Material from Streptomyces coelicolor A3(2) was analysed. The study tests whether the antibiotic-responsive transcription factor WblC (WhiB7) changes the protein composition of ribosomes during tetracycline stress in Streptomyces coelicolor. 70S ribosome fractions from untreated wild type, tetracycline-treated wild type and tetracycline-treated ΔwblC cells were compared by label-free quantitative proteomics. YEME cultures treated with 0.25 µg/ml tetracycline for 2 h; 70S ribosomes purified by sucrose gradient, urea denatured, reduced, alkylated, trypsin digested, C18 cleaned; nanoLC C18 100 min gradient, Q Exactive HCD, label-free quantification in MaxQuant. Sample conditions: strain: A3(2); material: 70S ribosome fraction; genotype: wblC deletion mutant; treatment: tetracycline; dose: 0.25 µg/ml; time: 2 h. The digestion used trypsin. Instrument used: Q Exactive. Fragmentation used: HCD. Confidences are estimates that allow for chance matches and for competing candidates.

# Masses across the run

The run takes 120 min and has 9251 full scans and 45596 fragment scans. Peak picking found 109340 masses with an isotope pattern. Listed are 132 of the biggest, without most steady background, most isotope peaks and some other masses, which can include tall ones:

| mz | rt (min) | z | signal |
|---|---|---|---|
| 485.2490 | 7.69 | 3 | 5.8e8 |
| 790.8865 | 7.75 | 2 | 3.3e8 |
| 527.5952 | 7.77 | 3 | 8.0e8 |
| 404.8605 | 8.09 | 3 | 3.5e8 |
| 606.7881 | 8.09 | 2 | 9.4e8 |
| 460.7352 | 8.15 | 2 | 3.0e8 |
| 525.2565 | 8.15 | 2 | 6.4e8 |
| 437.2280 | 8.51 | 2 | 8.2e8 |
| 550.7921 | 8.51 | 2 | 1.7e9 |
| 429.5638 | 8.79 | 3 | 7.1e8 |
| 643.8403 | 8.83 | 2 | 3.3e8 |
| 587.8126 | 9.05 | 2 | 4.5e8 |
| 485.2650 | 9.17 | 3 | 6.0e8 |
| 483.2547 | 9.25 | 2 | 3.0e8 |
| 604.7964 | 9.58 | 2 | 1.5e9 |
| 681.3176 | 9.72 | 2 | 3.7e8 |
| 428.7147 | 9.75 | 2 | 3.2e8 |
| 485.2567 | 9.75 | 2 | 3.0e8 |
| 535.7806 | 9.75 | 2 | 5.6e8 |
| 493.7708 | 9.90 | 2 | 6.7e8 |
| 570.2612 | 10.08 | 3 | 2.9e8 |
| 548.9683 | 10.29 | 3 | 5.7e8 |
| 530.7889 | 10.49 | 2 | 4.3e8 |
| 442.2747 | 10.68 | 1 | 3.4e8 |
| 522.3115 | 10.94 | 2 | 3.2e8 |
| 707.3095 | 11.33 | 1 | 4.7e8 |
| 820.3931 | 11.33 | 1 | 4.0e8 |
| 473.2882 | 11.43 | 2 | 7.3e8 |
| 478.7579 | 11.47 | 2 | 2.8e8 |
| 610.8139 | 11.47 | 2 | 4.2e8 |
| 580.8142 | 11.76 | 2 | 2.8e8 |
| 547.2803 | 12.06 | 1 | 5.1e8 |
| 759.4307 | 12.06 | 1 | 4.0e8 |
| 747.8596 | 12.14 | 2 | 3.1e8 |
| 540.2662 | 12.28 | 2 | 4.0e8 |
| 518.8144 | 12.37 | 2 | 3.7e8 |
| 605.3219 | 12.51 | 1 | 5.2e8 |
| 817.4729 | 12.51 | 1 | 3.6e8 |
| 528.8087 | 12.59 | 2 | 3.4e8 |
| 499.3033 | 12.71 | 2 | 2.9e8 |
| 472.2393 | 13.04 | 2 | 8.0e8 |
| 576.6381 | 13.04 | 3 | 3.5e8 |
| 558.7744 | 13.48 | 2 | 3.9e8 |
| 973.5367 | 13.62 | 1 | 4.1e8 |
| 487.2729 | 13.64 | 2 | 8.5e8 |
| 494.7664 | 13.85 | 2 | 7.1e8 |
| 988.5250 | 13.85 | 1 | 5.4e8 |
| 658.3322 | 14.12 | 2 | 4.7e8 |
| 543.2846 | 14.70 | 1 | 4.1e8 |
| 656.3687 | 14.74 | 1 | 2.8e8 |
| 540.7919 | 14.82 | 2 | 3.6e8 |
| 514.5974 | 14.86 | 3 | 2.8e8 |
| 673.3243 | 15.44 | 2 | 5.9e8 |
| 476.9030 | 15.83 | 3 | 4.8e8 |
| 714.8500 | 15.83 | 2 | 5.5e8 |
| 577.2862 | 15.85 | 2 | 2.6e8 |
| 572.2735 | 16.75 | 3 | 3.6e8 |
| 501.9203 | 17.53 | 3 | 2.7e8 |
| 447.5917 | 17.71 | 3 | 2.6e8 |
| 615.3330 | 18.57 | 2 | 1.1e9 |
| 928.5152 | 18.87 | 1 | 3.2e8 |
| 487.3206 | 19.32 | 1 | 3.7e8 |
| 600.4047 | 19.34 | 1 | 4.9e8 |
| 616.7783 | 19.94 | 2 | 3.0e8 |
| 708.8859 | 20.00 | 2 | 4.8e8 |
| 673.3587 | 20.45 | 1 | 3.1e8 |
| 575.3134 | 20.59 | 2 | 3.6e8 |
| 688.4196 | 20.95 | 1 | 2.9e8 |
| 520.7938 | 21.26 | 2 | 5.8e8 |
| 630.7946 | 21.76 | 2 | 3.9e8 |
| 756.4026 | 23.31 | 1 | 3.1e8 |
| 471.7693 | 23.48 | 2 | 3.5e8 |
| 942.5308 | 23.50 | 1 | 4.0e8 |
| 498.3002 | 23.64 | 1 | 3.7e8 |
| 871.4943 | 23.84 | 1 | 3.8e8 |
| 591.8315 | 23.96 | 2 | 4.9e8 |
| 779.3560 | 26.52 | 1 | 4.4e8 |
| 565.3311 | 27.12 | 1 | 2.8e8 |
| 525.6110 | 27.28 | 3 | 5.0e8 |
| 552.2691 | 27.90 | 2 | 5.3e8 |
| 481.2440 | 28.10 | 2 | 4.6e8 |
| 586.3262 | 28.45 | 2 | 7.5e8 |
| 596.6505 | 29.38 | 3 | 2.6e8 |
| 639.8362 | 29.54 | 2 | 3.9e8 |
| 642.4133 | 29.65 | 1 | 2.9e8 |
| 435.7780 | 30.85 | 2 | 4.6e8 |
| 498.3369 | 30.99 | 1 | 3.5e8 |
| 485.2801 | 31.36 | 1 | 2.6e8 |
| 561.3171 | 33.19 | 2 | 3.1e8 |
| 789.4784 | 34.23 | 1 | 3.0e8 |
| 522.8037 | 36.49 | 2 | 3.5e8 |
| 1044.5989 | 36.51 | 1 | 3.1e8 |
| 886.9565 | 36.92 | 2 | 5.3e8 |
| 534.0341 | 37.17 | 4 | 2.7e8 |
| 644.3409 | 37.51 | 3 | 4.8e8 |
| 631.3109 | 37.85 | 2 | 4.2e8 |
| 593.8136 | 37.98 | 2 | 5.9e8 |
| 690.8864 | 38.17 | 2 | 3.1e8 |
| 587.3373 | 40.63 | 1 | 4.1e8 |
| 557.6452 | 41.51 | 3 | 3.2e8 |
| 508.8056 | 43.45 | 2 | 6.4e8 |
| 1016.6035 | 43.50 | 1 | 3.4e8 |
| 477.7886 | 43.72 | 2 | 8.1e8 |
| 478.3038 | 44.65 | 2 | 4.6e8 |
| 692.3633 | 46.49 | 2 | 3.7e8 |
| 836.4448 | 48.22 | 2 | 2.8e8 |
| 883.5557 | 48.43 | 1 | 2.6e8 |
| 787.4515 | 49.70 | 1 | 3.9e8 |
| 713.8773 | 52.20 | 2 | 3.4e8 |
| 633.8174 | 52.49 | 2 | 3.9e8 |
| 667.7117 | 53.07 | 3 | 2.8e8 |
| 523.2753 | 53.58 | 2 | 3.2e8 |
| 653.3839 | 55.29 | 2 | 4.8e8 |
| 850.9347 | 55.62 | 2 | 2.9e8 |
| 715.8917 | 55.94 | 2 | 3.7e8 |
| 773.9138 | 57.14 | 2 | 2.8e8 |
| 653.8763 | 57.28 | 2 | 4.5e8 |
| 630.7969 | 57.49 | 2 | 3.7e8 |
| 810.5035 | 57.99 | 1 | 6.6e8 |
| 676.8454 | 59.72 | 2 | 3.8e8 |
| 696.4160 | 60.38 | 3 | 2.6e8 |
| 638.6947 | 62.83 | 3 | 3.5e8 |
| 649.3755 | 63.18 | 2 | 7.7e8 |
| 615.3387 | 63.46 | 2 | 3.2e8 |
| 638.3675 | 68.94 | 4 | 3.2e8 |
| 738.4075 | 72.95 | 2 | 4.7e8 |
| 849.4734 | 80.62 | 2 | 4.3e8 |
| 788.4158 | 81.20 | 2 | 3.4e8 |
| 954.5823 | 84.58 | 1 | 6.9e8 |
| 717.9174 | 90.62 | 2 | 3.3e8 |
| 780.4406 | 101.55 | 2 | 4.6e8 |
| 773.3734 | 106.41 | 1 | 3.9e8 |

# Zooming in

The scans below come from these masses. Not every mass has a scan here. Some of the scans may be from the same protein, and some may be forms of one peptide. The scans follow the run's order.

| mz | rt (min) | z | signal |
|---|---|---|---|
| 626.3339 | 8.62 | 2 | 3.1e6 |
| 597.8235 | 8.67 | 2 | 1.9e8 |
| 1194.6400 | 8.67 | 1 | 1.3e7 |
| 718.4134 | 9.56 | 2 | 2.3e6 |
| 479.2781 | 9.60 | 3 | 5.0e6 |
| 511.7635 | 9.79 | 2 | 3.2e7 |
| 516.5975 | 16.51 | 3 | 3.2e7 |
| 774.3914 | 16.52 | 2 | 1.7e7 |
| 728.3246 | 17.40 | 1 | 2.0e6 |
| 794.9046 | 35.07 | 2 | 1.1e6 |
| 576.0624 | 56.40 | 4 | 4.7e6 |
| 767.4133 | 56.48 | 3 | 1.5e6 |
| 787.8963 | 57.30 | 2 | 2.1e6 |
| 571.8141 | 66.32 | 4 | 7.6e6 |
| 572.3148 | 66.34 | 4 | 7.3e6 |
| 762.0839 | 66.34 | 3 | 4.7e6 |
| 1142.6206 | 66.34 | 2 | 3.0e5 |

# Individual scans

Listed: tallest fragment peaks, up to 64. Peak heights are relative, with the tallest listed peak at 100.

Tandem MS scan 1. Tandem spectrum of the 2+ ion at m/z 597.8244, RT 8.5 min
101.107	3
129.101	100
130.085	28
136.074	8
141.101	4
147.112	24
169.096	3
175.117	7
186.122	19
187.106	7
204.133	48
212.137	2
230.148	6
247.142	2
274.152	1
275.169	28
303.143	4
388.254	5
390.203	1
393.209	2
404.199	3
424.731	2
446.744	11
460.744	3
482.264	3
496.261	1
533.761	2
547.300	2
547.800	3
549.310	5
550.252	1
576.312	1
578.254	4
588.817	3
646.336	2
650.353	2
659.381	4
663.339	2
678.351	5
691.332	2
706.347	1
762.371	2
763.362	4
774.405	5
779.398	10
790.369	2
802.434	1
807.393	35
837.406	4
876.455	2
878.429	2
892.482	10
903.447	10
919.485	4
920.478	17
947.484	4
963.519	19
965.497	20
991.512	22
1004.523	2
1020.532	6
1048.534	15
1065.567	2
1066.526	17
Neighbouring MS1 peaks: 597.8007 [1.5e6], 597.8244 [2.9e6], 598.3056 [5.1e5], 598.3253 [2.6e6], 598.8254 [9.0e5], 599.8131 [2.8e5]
Fragment ions: 147.112 (y(1)+ +K) | 204.133 (y(2)+ +G) | 275.169 (y(3)+ +A) | 388.254 (y(4)+ +I) | 646.336 (y(6)+ +EE) | 802.434 (y(7)+ +R) | 965.497 (y(8)+ +Y) | 547.300 (y(9)++ +K) | 230.148 (b(2)+ +TK) | 393.209 (b(3)+ +Y) | 549.310 (b(4)+ +R) | 678.351 (b(5)+ +E) | 807.393 (b(6)+ +E) | 404.199 (b(6)++) | 920.478 (b(7)+ +I) | 460.744 (b(7)++) | 991.512 (b(8)+ +A) | 496.261 (b(8)++) | 1048.534 (b(9)+ +G) | 129.101 (y(1)-H2O+) | 130.085 (y(1)-NH3+) | 186.122 (y(2)-H2O+) | 187.106 (y(2)-NH3+) | 947.484 (y(8)-H2O+) | 212.137 (b(2)-H2O+) | 790.369 (b(6)-NH3+) | 903.447 (b(7)-NH3+) | 650.353 (a(5)+) | 779.398 (a(6)+) | 892.482 (a(7)+) | 963.519 (a(8)+) | 1020.532 (a(9)+) | 588.817 (parent-H2O++) | 578.254 (YREE internal) | 101.107 (imm(K)) | 136.074 (imm(Y)) | 547.800 (y(9)++ 13C)
Interpretation: TKYREEIAGK
Reliability: firm, 99%
Next best: none

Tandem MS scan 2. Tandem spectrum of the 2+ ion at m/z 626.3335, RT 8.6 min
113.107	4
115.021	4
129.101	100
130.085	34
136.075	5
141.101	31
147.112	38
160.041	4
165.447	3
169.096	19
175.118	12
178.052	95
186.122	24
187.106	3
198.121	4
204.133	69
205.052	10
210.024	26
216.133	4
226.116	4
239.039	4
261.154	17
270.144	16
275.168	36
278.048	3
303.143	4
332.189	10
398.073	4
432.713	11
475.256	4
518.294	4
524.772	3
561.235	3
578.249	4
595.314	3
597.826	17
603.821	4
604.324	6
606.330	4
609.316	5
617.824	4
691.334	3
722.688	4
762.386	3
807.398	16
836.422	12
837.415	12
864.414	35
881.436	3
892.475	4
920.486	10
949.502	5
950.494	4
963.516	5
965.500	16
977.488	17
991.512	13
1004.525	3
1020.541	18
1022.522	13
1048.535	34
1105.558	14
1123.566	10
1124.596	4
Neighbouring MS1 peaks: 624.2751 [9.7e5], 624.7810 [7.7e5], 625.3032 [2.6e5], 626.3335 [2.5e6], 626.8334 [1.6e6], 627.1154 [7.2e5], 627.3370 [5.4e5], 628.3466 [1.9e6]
Compared with scan 1, the neutral mass is about 57.02 Da heavier. Recurring here: scan 1's y(1)+, y(2)+, y(3)+ and y(8)+. Moved by the same mass, divided by the ion's charge: scan 1's b(4)+ to 606.330, b(6)+ to 864.414, b(6)++ to 432.713, b(7)+ to 977.488, b(8)+ to 1048.535.
Fragment ions: 147.112 (y(1)+ +K) | 204.133 (y(2)+ +G) | 275.168 (y(3)+ +A) | 965.500 (y(8)+) | 606.330 (b(4)+) | 864.414 (b(6)+ +EE) | 432.713 (b(6)++) | 977.488 (b(7)+ +I) | 1048.535 (b(8)+ +A) | 524.772 (b(8)++) | 1105.558 (b(9)+ +G) | 129.101 (y(1)-H2O+) | 130.085 (y(1)-NH3+) | 186.122 (y(2)-H2O+) | 187.106 (y(2)-NH3+) | 270.144 (b(2)-NH3+) | 836.422 (a(6)+) | 949.502 (a(7)+) | 1020.541 (a(8)+) | 617.824 (parent-NH3++) | 578.249 (YREE internal) | 136.075 (imm(Y))
Interpretation: [Carbamidomethyl]-TKYREEIAGK
Reliability: tentative, 60%
Next best: TK[Carbamidomethyl]YREEIAGK (speculative, 10%); none of these (speculative, 30%)

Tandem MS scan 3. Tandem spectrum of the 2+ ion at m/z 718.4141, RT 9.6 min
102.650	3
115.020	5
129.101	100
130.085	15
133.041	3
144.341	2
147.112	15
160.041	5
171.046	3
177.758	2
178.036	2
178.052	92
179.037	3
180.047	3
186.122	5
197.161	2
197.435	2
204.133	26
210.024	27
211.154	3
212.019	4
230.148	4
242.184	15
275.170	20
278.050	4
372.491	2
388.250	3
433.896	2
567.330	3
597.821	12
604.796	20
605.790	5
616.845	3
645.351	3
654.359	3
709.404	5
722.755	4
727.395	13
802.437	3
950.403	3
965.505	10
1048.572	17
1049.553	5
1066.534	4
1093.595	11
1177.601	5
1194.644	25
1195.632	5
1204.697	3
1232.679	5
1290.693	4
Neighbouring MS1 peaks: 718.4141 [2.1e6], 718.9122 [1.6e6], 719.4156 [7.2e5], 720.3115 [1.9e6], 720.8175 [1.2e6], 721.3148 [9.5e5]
Compared with scan 1, this peptide measures about 241.18 Da heavier. Recurring here: scan 1's y(1)+, y(2)+, y(3)+, y(4)+, y(7)+ and y(8)+. Moved by the same mass, divided by the ion's charge: that scan's b(6)+ to 1048.572 (b(8)+ here), b(8)+ to 1232.679 (b(10)+ here), b(8)++ to 616.845 (b(10)++ here).
Fragment ions: 147.112 (y(1)+ +K) | 204.133 (y(2)+ +G) | 275.170 (y(3)+ +A) | 388.250 (y(4)+ +I) | 802.437 (y(7)+ +REE) | 965.505 (y(8)+ +Y) | 1093.595 (y(9)+ +K) | 1194.644 (y(10)+ +T) | 597.821 (y(10)++) | 242.184 (b(2)+ +LK) | 1048.572 (b(8)+) | 1232.679 (b(10)+ +IA) | 616.845 (b(10)++) | 645.351 (b(11)++ +G) | 129.101 (y(1)-H2O+) | 130.085 (y(1)-NH3+) | 186.122 (y(2)-H2O+) | 1177.601 (y(10)-NH3+) | 1204.697 (a(10)+) | 709.404 (parent-H2O++)
Interpretation: LKTKYREEIAGK
Reliability: firm, 99%
Next best: none

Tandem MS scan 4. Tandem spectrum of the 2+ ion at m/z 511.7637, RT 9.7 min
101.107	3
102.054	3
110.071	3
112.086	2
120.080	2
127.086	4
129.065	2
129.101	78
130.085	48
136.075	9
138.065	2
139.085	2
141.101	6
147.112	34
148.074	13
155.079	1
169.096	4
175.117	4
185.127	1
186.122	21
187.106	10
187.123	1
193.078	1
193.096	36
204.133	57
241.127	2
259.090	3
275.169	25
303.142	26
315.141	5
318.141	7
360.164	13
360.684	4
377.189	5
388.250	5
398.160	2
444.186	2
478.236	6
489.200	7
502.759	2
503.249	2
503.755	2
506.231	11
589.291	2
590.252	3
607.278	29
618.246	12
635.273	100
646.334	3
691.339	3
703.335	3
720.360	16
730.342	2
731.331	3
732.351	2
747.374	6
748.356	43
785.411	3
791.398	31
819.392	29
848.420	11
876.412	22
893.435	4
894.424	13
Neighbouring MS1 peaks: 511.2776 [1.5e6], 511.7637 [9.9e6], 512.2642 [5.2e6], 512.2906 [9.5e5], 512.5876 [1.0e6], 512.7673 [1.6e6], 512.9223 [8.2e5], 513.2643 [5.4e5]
Compared with scan 1, this peptide measures about 172.12 Da lighter. Recurring here: that scan's y(1)+, y(2)+, y(3)+, y(4)+ and y(6)+. Moved by the same mass, divided by the ion's charge: that scan's b(4)+ to 377.189 (b(2)+ here), b(5)+ to 506.231 (b(3)+ here), b(6)+ to 635.273 (b(4)+ here), b(6)++ to 318.141 (b(4)++ here), b(7)+ to 748.356 (b(5)+ here).
Fragment ions: 147.112 (y(1)+ +K) | 204.133 (y(2)+ +G) | 275.169 (y(3)+ +A) | 388.250 (y(4)+ +I) | 646.334 (y(6)+ +EE) | 377.189 (b(2)+ +[Carbamidomethyl]-YR) | 506.231 (b(3)+ +E) | 635.273 (b(4)+ +E) | 318.141 (b(4)++) | 748.356 (b(5)+ +I) | 819.392 (b(6)+ +A) | 876.412 (b(7)+ +G) | 129.101 (y(1)-H2O+) | 130.085 (y(1)-NH3+) | 186.122 (y(2)-H2O+) | 187.106 (y(2)-NH3+) | 785.411 (y(7)-NH3+) | 360.164 (b(2)-NH3+) | 489.200 (b(3)-NH3+) | 618.246 (b(4)-NH3+) | 730.342 (b(5)-H2O+) | 731.331 (b(5)-NH3+) | 193.096 (a(1)+) | 478.236 (a(3)+) | 607.278 (a(4)+) | 720.360 (a(5)+) | 791.398 (a(6)+) | 848.420 (a(7)+) | 502.759 (parent-H2O++) | 503.249 (parent-NH3++) | 129.065 (AG internal) | 185.127 (IA internal) | 259.090 (EE internal) | 101.107 (imm(K)) | 102.054 (imm(E)) | 112.086 (imm(R-NH3)) | 136.075 (imm(Y)) | 187.123 (y(2)-H2O+ 13C) | 503.755 (parent-NH3++ 13C)
Interpretation: [Carbamidomethyl]-YREEIAGK
Reliability: fair, 75%
Next best: none of these (speculative, 25%)

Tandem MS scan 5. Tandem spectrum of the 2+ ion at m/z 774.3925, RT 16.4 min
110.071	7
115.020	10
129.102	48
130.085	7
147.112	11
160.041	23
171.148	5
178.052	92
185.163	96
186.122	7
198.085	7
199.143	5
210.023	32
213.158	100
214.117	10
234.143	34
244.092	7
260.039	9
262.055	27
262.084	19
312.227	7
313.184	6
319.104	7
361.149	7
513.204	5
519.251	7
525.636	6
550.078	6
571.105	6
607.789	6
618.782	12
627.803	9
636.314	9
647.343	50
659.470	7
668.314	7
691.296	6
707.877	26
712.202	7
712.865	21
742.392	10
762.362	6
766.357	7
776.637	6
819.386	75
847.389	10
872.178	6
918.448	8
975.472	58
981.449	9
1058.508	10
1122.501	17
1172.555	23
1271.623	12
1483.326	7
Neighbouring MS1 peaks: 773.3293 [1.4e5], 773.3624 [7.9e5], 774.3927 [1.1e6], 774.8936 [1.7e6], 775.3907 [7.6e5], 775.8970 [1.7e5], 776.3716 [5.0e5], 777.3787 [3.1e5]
Fragment ions: 147.112 (y(1)+ +K) | 234.143 (y(2)+ +S) | 647.343 (y(6)+) | 762.362 (y(7)+ +D) | 819.386 (y(8)+ +G) | 918.448 (y(9)+ +V) | 975.472 (y(10)+ +G) | 1122.501 (y(11)+ +M[Oxidation]) | 618.782 (y(12)++ +N) | 668.314 (y(13)++ +V) | 213.158 (b(2)+ +IV) | 312.227 (b(3)+ +V) | 129.102 (y(1)-H2O+) | 130.085 (y(1)-NH3+) | 1058.508 (y(11)-CH4SO+) | 1172.555 (y(12)-CH4SO+) | 1271.623 (y(13)-CH4SO+) | 636.314 (y(13)-CH4SO++) | 185.163 (a(2)+) | 742.392 (parent-CH4SO++) | 171.148 (VV-CO internal) | 186.122 (VN-CO internal) | 199.143 (VV internal) | 214.117 (VN internal) | 244.092 (GDA internal) | 262.084 (NM[Oxidation] internal) | 313.184 (VVN internal) | 319.104 (NM[Oxidation]G internal) | 361.149 (VNM[Oxidation] internal)
Interpretation: IVVNM[Oxidation]GVGDAARDSK
Reliability: firm, 99%
Next best: none

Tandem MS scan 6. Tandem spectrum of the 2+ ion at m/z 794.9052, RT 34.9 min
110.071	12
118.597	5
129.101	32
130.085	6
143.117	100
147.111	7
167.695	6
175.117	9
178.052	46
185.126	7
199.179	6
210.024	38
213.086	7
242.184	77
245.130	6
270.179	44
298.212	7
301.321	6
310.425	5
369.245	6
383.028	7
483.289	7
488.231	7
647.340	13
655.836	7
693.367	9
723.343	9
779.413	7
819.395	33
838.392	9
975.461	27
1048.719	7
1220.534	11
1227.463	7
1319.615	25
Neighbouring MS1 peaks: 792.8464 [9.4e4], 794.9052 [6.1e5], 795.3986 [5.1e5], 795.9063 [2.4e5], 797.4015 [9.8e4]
Fragment ions: 147.111 (y(1)+ +K) | 647.340 (y(6)+) | 819.395 (y(8)+ +GD) | 975.461 (y(10)+ +GV) | 1319.615 (y(13)+ +VNM) | 270.179 (b(2)+ +[Carbamidomethyl]-IV) | 369.245 (b(3)+ +V) | 483.289 (b(4)+ +N) | 129.101 (y(1)-H2O+) | 130.085 (y(1)-NH3+) | 143.117 (a(1)+) | 242.184 (a(2)+)
Interpretation: [Carbamidomethyl]-IVVNMGVGDAARDSK
Reliability: speculative, 30%
Next best: none of these (fair, 70%)

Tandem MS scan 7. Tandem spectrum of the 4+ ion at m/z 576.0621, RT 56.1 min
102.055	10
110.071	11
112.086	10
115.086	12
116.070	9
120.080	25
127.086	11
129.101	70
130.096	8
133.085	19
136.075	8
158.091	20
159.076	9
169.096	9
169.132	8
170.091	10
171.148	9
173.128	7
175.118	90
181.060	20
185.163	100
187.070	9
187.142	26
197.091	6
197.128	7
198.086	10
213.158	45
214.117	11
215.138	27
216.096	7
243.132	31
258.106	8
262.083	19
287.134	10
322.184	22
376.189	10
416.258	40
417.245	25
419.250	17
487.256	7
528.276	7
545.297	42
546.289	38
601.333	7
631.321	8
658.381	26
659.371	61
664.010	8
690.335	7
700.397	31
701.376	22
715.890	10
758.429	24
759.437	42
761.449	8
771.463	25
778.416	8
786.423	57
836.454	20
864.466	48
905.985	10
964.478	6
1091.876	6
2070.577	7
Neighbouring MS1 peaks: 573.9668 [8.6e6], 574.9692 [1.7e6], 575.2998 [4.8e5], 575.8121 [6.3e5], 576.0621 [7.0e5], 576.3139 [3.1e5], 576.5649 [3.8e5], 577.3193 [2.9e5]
Fragment ions: 175.118 (y(1)+ +R) | 416.258 (y(4)+ +GAI) | 545.297 (y(5)+ +E) | 658.381 (y(6)+ +I) | 771.463 (y(7)+ +L) | 700.397 (y(13)++) | 786.423 (y(15)++ +GD) | 864.466 (y(17)++ +GV) | 213.158 (b(2)+ +IV) | 158.091 (y(1)-NH3+) | 528.276 (y(5)-NH3+) | 185.163 (a(2)+) | 159.076 (DA-CO internal) | 187.070 (DA internal) | 214.117 (GVG internal) | 215.138 (IE-CO internal) | 243.132 (IE internal) | 258.106 (DAA internal) | 487.256 (RDSK internal) | 102.055 (imm(E)) | 112.086 (imm(R-NH3))
Interpretation: IVVN[Deamidated]M[Oxidation]GVGDAARDSKLIEGAIR
Reliability: tentative, 55%
Next best: IVVNM[Oxidation]GVGDAARDSKLIEGAIR selected as M+1 (speculative, 35%)

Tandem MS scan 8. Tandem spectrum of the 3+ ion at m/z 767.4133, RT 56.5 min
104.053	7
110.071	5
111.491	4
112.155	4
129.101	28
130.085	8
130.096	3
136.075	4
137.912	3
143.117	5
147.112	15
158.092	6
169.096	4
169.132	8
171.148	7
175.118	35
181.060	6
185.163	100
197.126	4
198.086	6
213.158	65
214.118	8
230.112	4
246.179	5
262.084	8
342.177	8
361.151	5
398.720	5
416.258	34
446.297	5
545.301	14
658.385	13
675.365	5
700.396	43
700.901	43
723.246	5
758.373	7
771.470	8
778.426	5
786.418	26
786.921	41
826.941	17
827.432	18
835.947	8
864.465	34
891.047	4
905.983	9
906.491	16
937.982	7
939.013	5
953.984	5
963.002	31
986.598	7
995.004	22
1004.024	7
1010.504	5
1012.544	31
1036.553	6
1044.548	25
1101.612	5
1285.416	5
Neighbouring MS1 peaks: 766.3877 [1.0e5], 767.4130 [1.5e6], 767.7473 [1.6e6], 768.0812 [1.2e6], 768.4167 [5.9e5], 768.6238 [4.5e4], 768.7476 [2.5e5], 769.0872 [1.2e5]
Relative to scan 5, this peptide measures about 752.45 Da heavier. The peaks in common include that scan's b(2)+. Shifted by that mass, divided by the ion's charge: scan 5's y(2)+ to 986.598 (y(9)+ here), y(12)++ to 995.004 (y(19)++ here), y(13)++ to 1044.548 (y(20)++ here).
Fragment ions: 175.118 (y(1)+ +R) | 416.258 (y(4)+ +GAI) | 545.301 (y(5)+ +E) | 658.385 (y(6)+ +I) | 771.470 (y(7)+ +L) | 986.598 (y(9)+ +SK) | 1101.612 (y(10)+ +D) | 700.396 (y(13)++ +AAR) | 835.947 (y(16)++ +VGD) | 864.465 (y(17)++ +G) | 937.982 (y(18)++ +M[Oxidation]) | 995.004 (y(19)++ +N) | 1044.548 (y(20)++ +V) | 213.158 (b(2)+ +IV) | 786.418 (b(8)+) | 158.092 (y(1)-NH3+) | 826.941 (y(16)-H2O++) | 827.432 (y(16)-NH3++) | 905.983 (y(18)-CH4SO++) | 1012.544 (y(20)-CH4SO++) | 963.002 (b(19)-NH3++) | 185.163 (a(2)+) | 214.118 (VN internal) | 262.084 (NM[Oxidation] internal) | 361.151 (VNM[Oxidation] internal) | 104.053 (imm(M)) | 700.901 (y(13)++ 13C) | 906.491 (y(18)-CH4SO++ 13C)
Interpretation: IVVNM[Oxidation]GVGDAARDSKLIEGAIR
Reliability: firm, 99%
Next best: none

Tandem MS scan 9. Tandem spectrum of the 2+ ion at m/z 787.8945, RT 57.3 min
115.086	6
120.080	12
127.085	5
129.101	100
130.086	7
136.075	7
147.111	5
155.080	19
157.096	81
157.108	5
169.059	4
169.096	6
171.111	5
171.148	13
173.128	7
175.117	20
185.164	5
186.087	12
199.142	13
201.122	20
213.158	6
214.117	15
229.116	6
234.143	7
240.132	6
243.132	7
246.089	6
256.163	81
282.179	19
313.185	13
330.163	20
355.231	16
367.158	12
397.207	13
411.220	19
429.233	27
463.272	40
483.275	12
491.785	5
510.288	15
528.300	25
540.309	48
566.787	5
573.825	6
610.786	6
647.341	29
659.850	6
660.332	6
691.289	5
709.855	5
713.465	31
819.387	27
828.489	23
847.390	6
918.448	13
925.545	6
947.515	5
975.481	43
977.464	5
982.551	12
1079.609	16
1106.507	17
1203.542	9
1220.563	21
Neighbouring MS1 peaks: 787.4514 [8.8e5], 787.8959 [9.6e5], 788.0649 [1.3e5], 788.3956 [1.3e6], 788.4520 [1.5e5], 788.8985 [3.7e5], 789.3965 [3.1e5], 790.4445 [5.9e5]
Against scan 5, this peptide measures about 27.00 Da heavier. Recurring here: scan 5's y(1)+, y(2)+, y(6)+, y(8)+, y(9)+ and y(10)+.
Fragment ions: 147.111 (y(1)+ +K) | 234.143 (y(2)+ +S) | 647.341 (y(6)+) | 819.387 (y(8)+ +GD) | 918.448 (y(9)+ +V) | 975.481 (y(10)+ +G) | 1106.507 (y(11)+ +M) | 1220.563 (y(12)+ +N) | 610.786 (y(12)++) | 709.855 (y(14)++ +VV) | 157.096 (b(1)+ +[Carbamyl]-I) | 256.163 (b(2)+ +V) | 355.231 (b(3)+ +V) | 130.086 (y(1)-NH3+) | 1203.542 (y(12)-NH3+) | 129.101 (a(1)+) | 171.148 (VV-CO internal) | 199.142 (VV internal) | 214.117 (VN internal) | 246.089 (NM internal) | 313.185 (VVN internal)
Interpretation: [Carbamyl]-IVVNMGVGDAARDSK
Reliability: good, 85%
Next best: none of these (speculative, 15%)

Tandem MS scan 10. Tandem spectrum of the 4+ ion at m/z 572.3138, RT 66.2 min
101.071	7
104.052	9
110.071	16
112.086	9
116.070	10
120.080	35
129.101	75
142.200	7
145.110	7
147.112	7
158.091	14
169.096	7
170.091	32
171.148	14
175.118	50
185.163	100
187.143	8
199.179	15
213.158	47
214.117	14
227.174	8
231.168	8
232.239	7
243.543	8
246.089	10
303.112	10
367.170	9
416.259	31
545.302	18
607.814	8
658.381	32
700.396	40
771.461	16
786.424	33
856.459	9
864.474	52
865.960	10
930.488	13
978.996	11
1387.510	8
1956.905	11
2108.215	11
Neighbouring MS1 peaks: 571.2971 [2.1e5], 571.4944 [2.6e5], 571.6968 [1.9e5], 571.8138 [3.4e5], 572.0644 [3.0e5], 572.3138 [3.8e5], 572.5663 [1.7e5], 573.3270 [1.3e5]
Fragment ions: 175.118 (y(1)+ +R) | 416.259 (y(4)+ +GAI) | 545.302 (y(5)+ +E) | 658.381 (y(6)+ +I) | 771.461 (y(7)+ +L) | 700.396 (y(13)++) | 786.424 (y(15)++ +GD) | 864.474 (y(17)++ +GV) | 213.158 (b(2)+ +IV) | 158.091 (y(1)-NH3+) | 185.163 (a(2)+) | 199.179 (LI-CO internal) | 214.117 (VN internal) | 227.174 (LI internal) | 246.089 (NM internal) | 303.112 (NMG internal) | 104.052 (imm(M)) | 112.086 (imm(R-NH3))
Interpretation: IVVNMGVGDAARDSKLIEGAIR selected as M+2
Reliability: good, 85%
Next best: none of these (speculative, 15%)

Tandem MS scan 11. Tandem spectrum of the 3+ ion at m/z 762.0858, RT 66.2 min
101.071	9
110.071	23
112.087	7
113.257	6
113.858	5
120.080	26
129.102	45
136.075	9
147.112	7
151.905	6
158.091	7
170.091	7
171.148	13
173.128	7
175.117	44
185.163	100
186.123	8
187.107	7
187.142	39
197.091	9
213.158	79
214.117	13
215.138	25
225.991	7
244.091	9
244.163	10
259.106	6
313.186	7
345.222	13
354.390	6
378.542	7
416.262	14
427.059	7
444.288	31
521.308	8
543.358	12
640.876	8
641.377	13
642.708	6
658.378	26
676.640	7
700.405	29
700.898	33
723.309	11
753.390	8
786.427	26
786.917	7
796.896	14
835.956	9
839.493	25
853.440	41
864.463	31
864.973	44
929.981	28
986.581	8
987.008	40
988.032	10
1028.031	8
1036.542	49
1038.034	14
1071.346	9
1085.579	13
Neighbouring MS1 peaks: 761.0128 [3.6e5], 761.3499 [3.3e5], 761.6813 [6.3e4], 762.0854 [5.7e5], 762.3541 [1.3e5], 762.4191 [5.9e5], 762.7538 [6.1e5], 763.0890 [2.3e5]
Relative to scan 8, the neutral mass is about 15.98 Da lighter. Shared peaks include scan 8's b(2)+, y(1)+, y(4)+, y(6)+, y(9)+, y(13)++, y(16)++ and y(17)++. Moved by the same mass, divided by the ion's charge: scan 8's y(18)++ to 929.981, y(19)++ to 987.008, y(20)++ to 1036.542.
Fragment ions: 175.117 (y(1)+ +R) | 416.262 (y(4)+ +GAI) | 658.378 (y(6)+ +IE) | 986.581 (y(9)+ +SKL) | 700.405 (y(13)++) | 786.427 (y(15)++ +GD) | 835.956 (y(16)++ +V) | 864.463 (y(17)++ +G) | 929.981 (y(18)++ +M) | 987.008 (y(19)++ +N) | 1036.542 (y(20)++ +V) | 213.158 (b(2)+ +IV) | 158.091 (y(1)-NH3+) | 1028.031 (y(20)-NH3++) | 753.390 (b(8)-NH3+) | 185.163 (a(2)+) | 186.123 (VN-CO internal) | 214.117 (VN internal) | 244.091 (GDA internal) | 313.186 (VVN internal) | 112.087 (imm(R-NH3))
Interpretation: IVVNMGVGDAARDSKLIEGAIR
Reliability: firm, 99%
Next best: none

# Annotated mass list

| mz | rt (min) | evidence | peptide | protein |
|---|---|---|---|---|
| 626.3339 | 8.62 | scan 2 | [Carbamidomethyl]-TKYREEIAGK (uncertain) | rplE, if the peptide is right |
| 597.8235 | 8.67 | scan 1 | TKYREEIAGK | rplE |
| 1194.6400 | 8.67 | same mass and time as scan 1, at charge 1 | TKYREEIAGK | rplE |
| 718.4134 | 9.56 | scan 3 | LKTKYREEIAGK | rplE |
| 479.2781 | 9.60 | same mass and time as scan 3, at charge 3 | LKTKYREEIAGK | rplE |
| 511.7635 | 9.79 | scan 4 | [Carbamidomethyl]-YREEIAGK (uncertain) | rplE, if the peptide is right |
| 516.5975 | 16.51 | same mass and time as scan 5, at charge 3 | IVVNM[Oxidation]GVGDAARDSK | rplE |
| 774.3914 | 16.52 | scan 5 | IVVNM[Oxidation]GVGDAARDSK | rplE |
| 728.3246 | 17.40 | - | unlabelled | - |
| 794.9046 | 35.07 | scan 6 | [Carbamidomethyl]-IVVNMGVGDAARDSK (only a guess) | rplE, if the peptide is right |
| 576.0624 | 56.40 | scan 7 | IVVN[Deamidated]M[Oxidation]GVGDAARDSKLIEGAIR (uncertain) | rplE |
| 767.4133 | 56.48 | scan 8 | IVVNM[Oxidation]GVGDAARDSKLIEGAIR | rplE |
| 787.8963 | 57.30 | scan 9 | [Carbamyl]-IVVNMGVGDAARDSK | rplE |
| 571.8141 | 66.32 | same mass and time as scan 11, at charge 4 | IVVNMGVGDAARDSKLIEGAIR | rplE |
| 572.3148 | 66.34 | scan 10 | IVVNMGVGDAARDSKLIEGAIR selected as M+2 | rplE |
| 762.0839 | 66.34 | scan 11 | IVVNMGVGDAARDSKLIEGAIR | rplE |
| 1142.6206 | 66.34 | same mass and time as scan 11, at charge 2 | IVVNMGVGDAARDSKLIEGAIR | rplE |

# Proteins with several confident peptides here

- Scans 1, 3, 5, 7, 8, 9, 10 and 11: 4 peptides of Large ribosomal subunit protein uL5 (rplE, Q9L0C8). These scans cover residues 9-20 and 39-60 of its 185 residues. Scans 2, 4 and 6 may belong here too.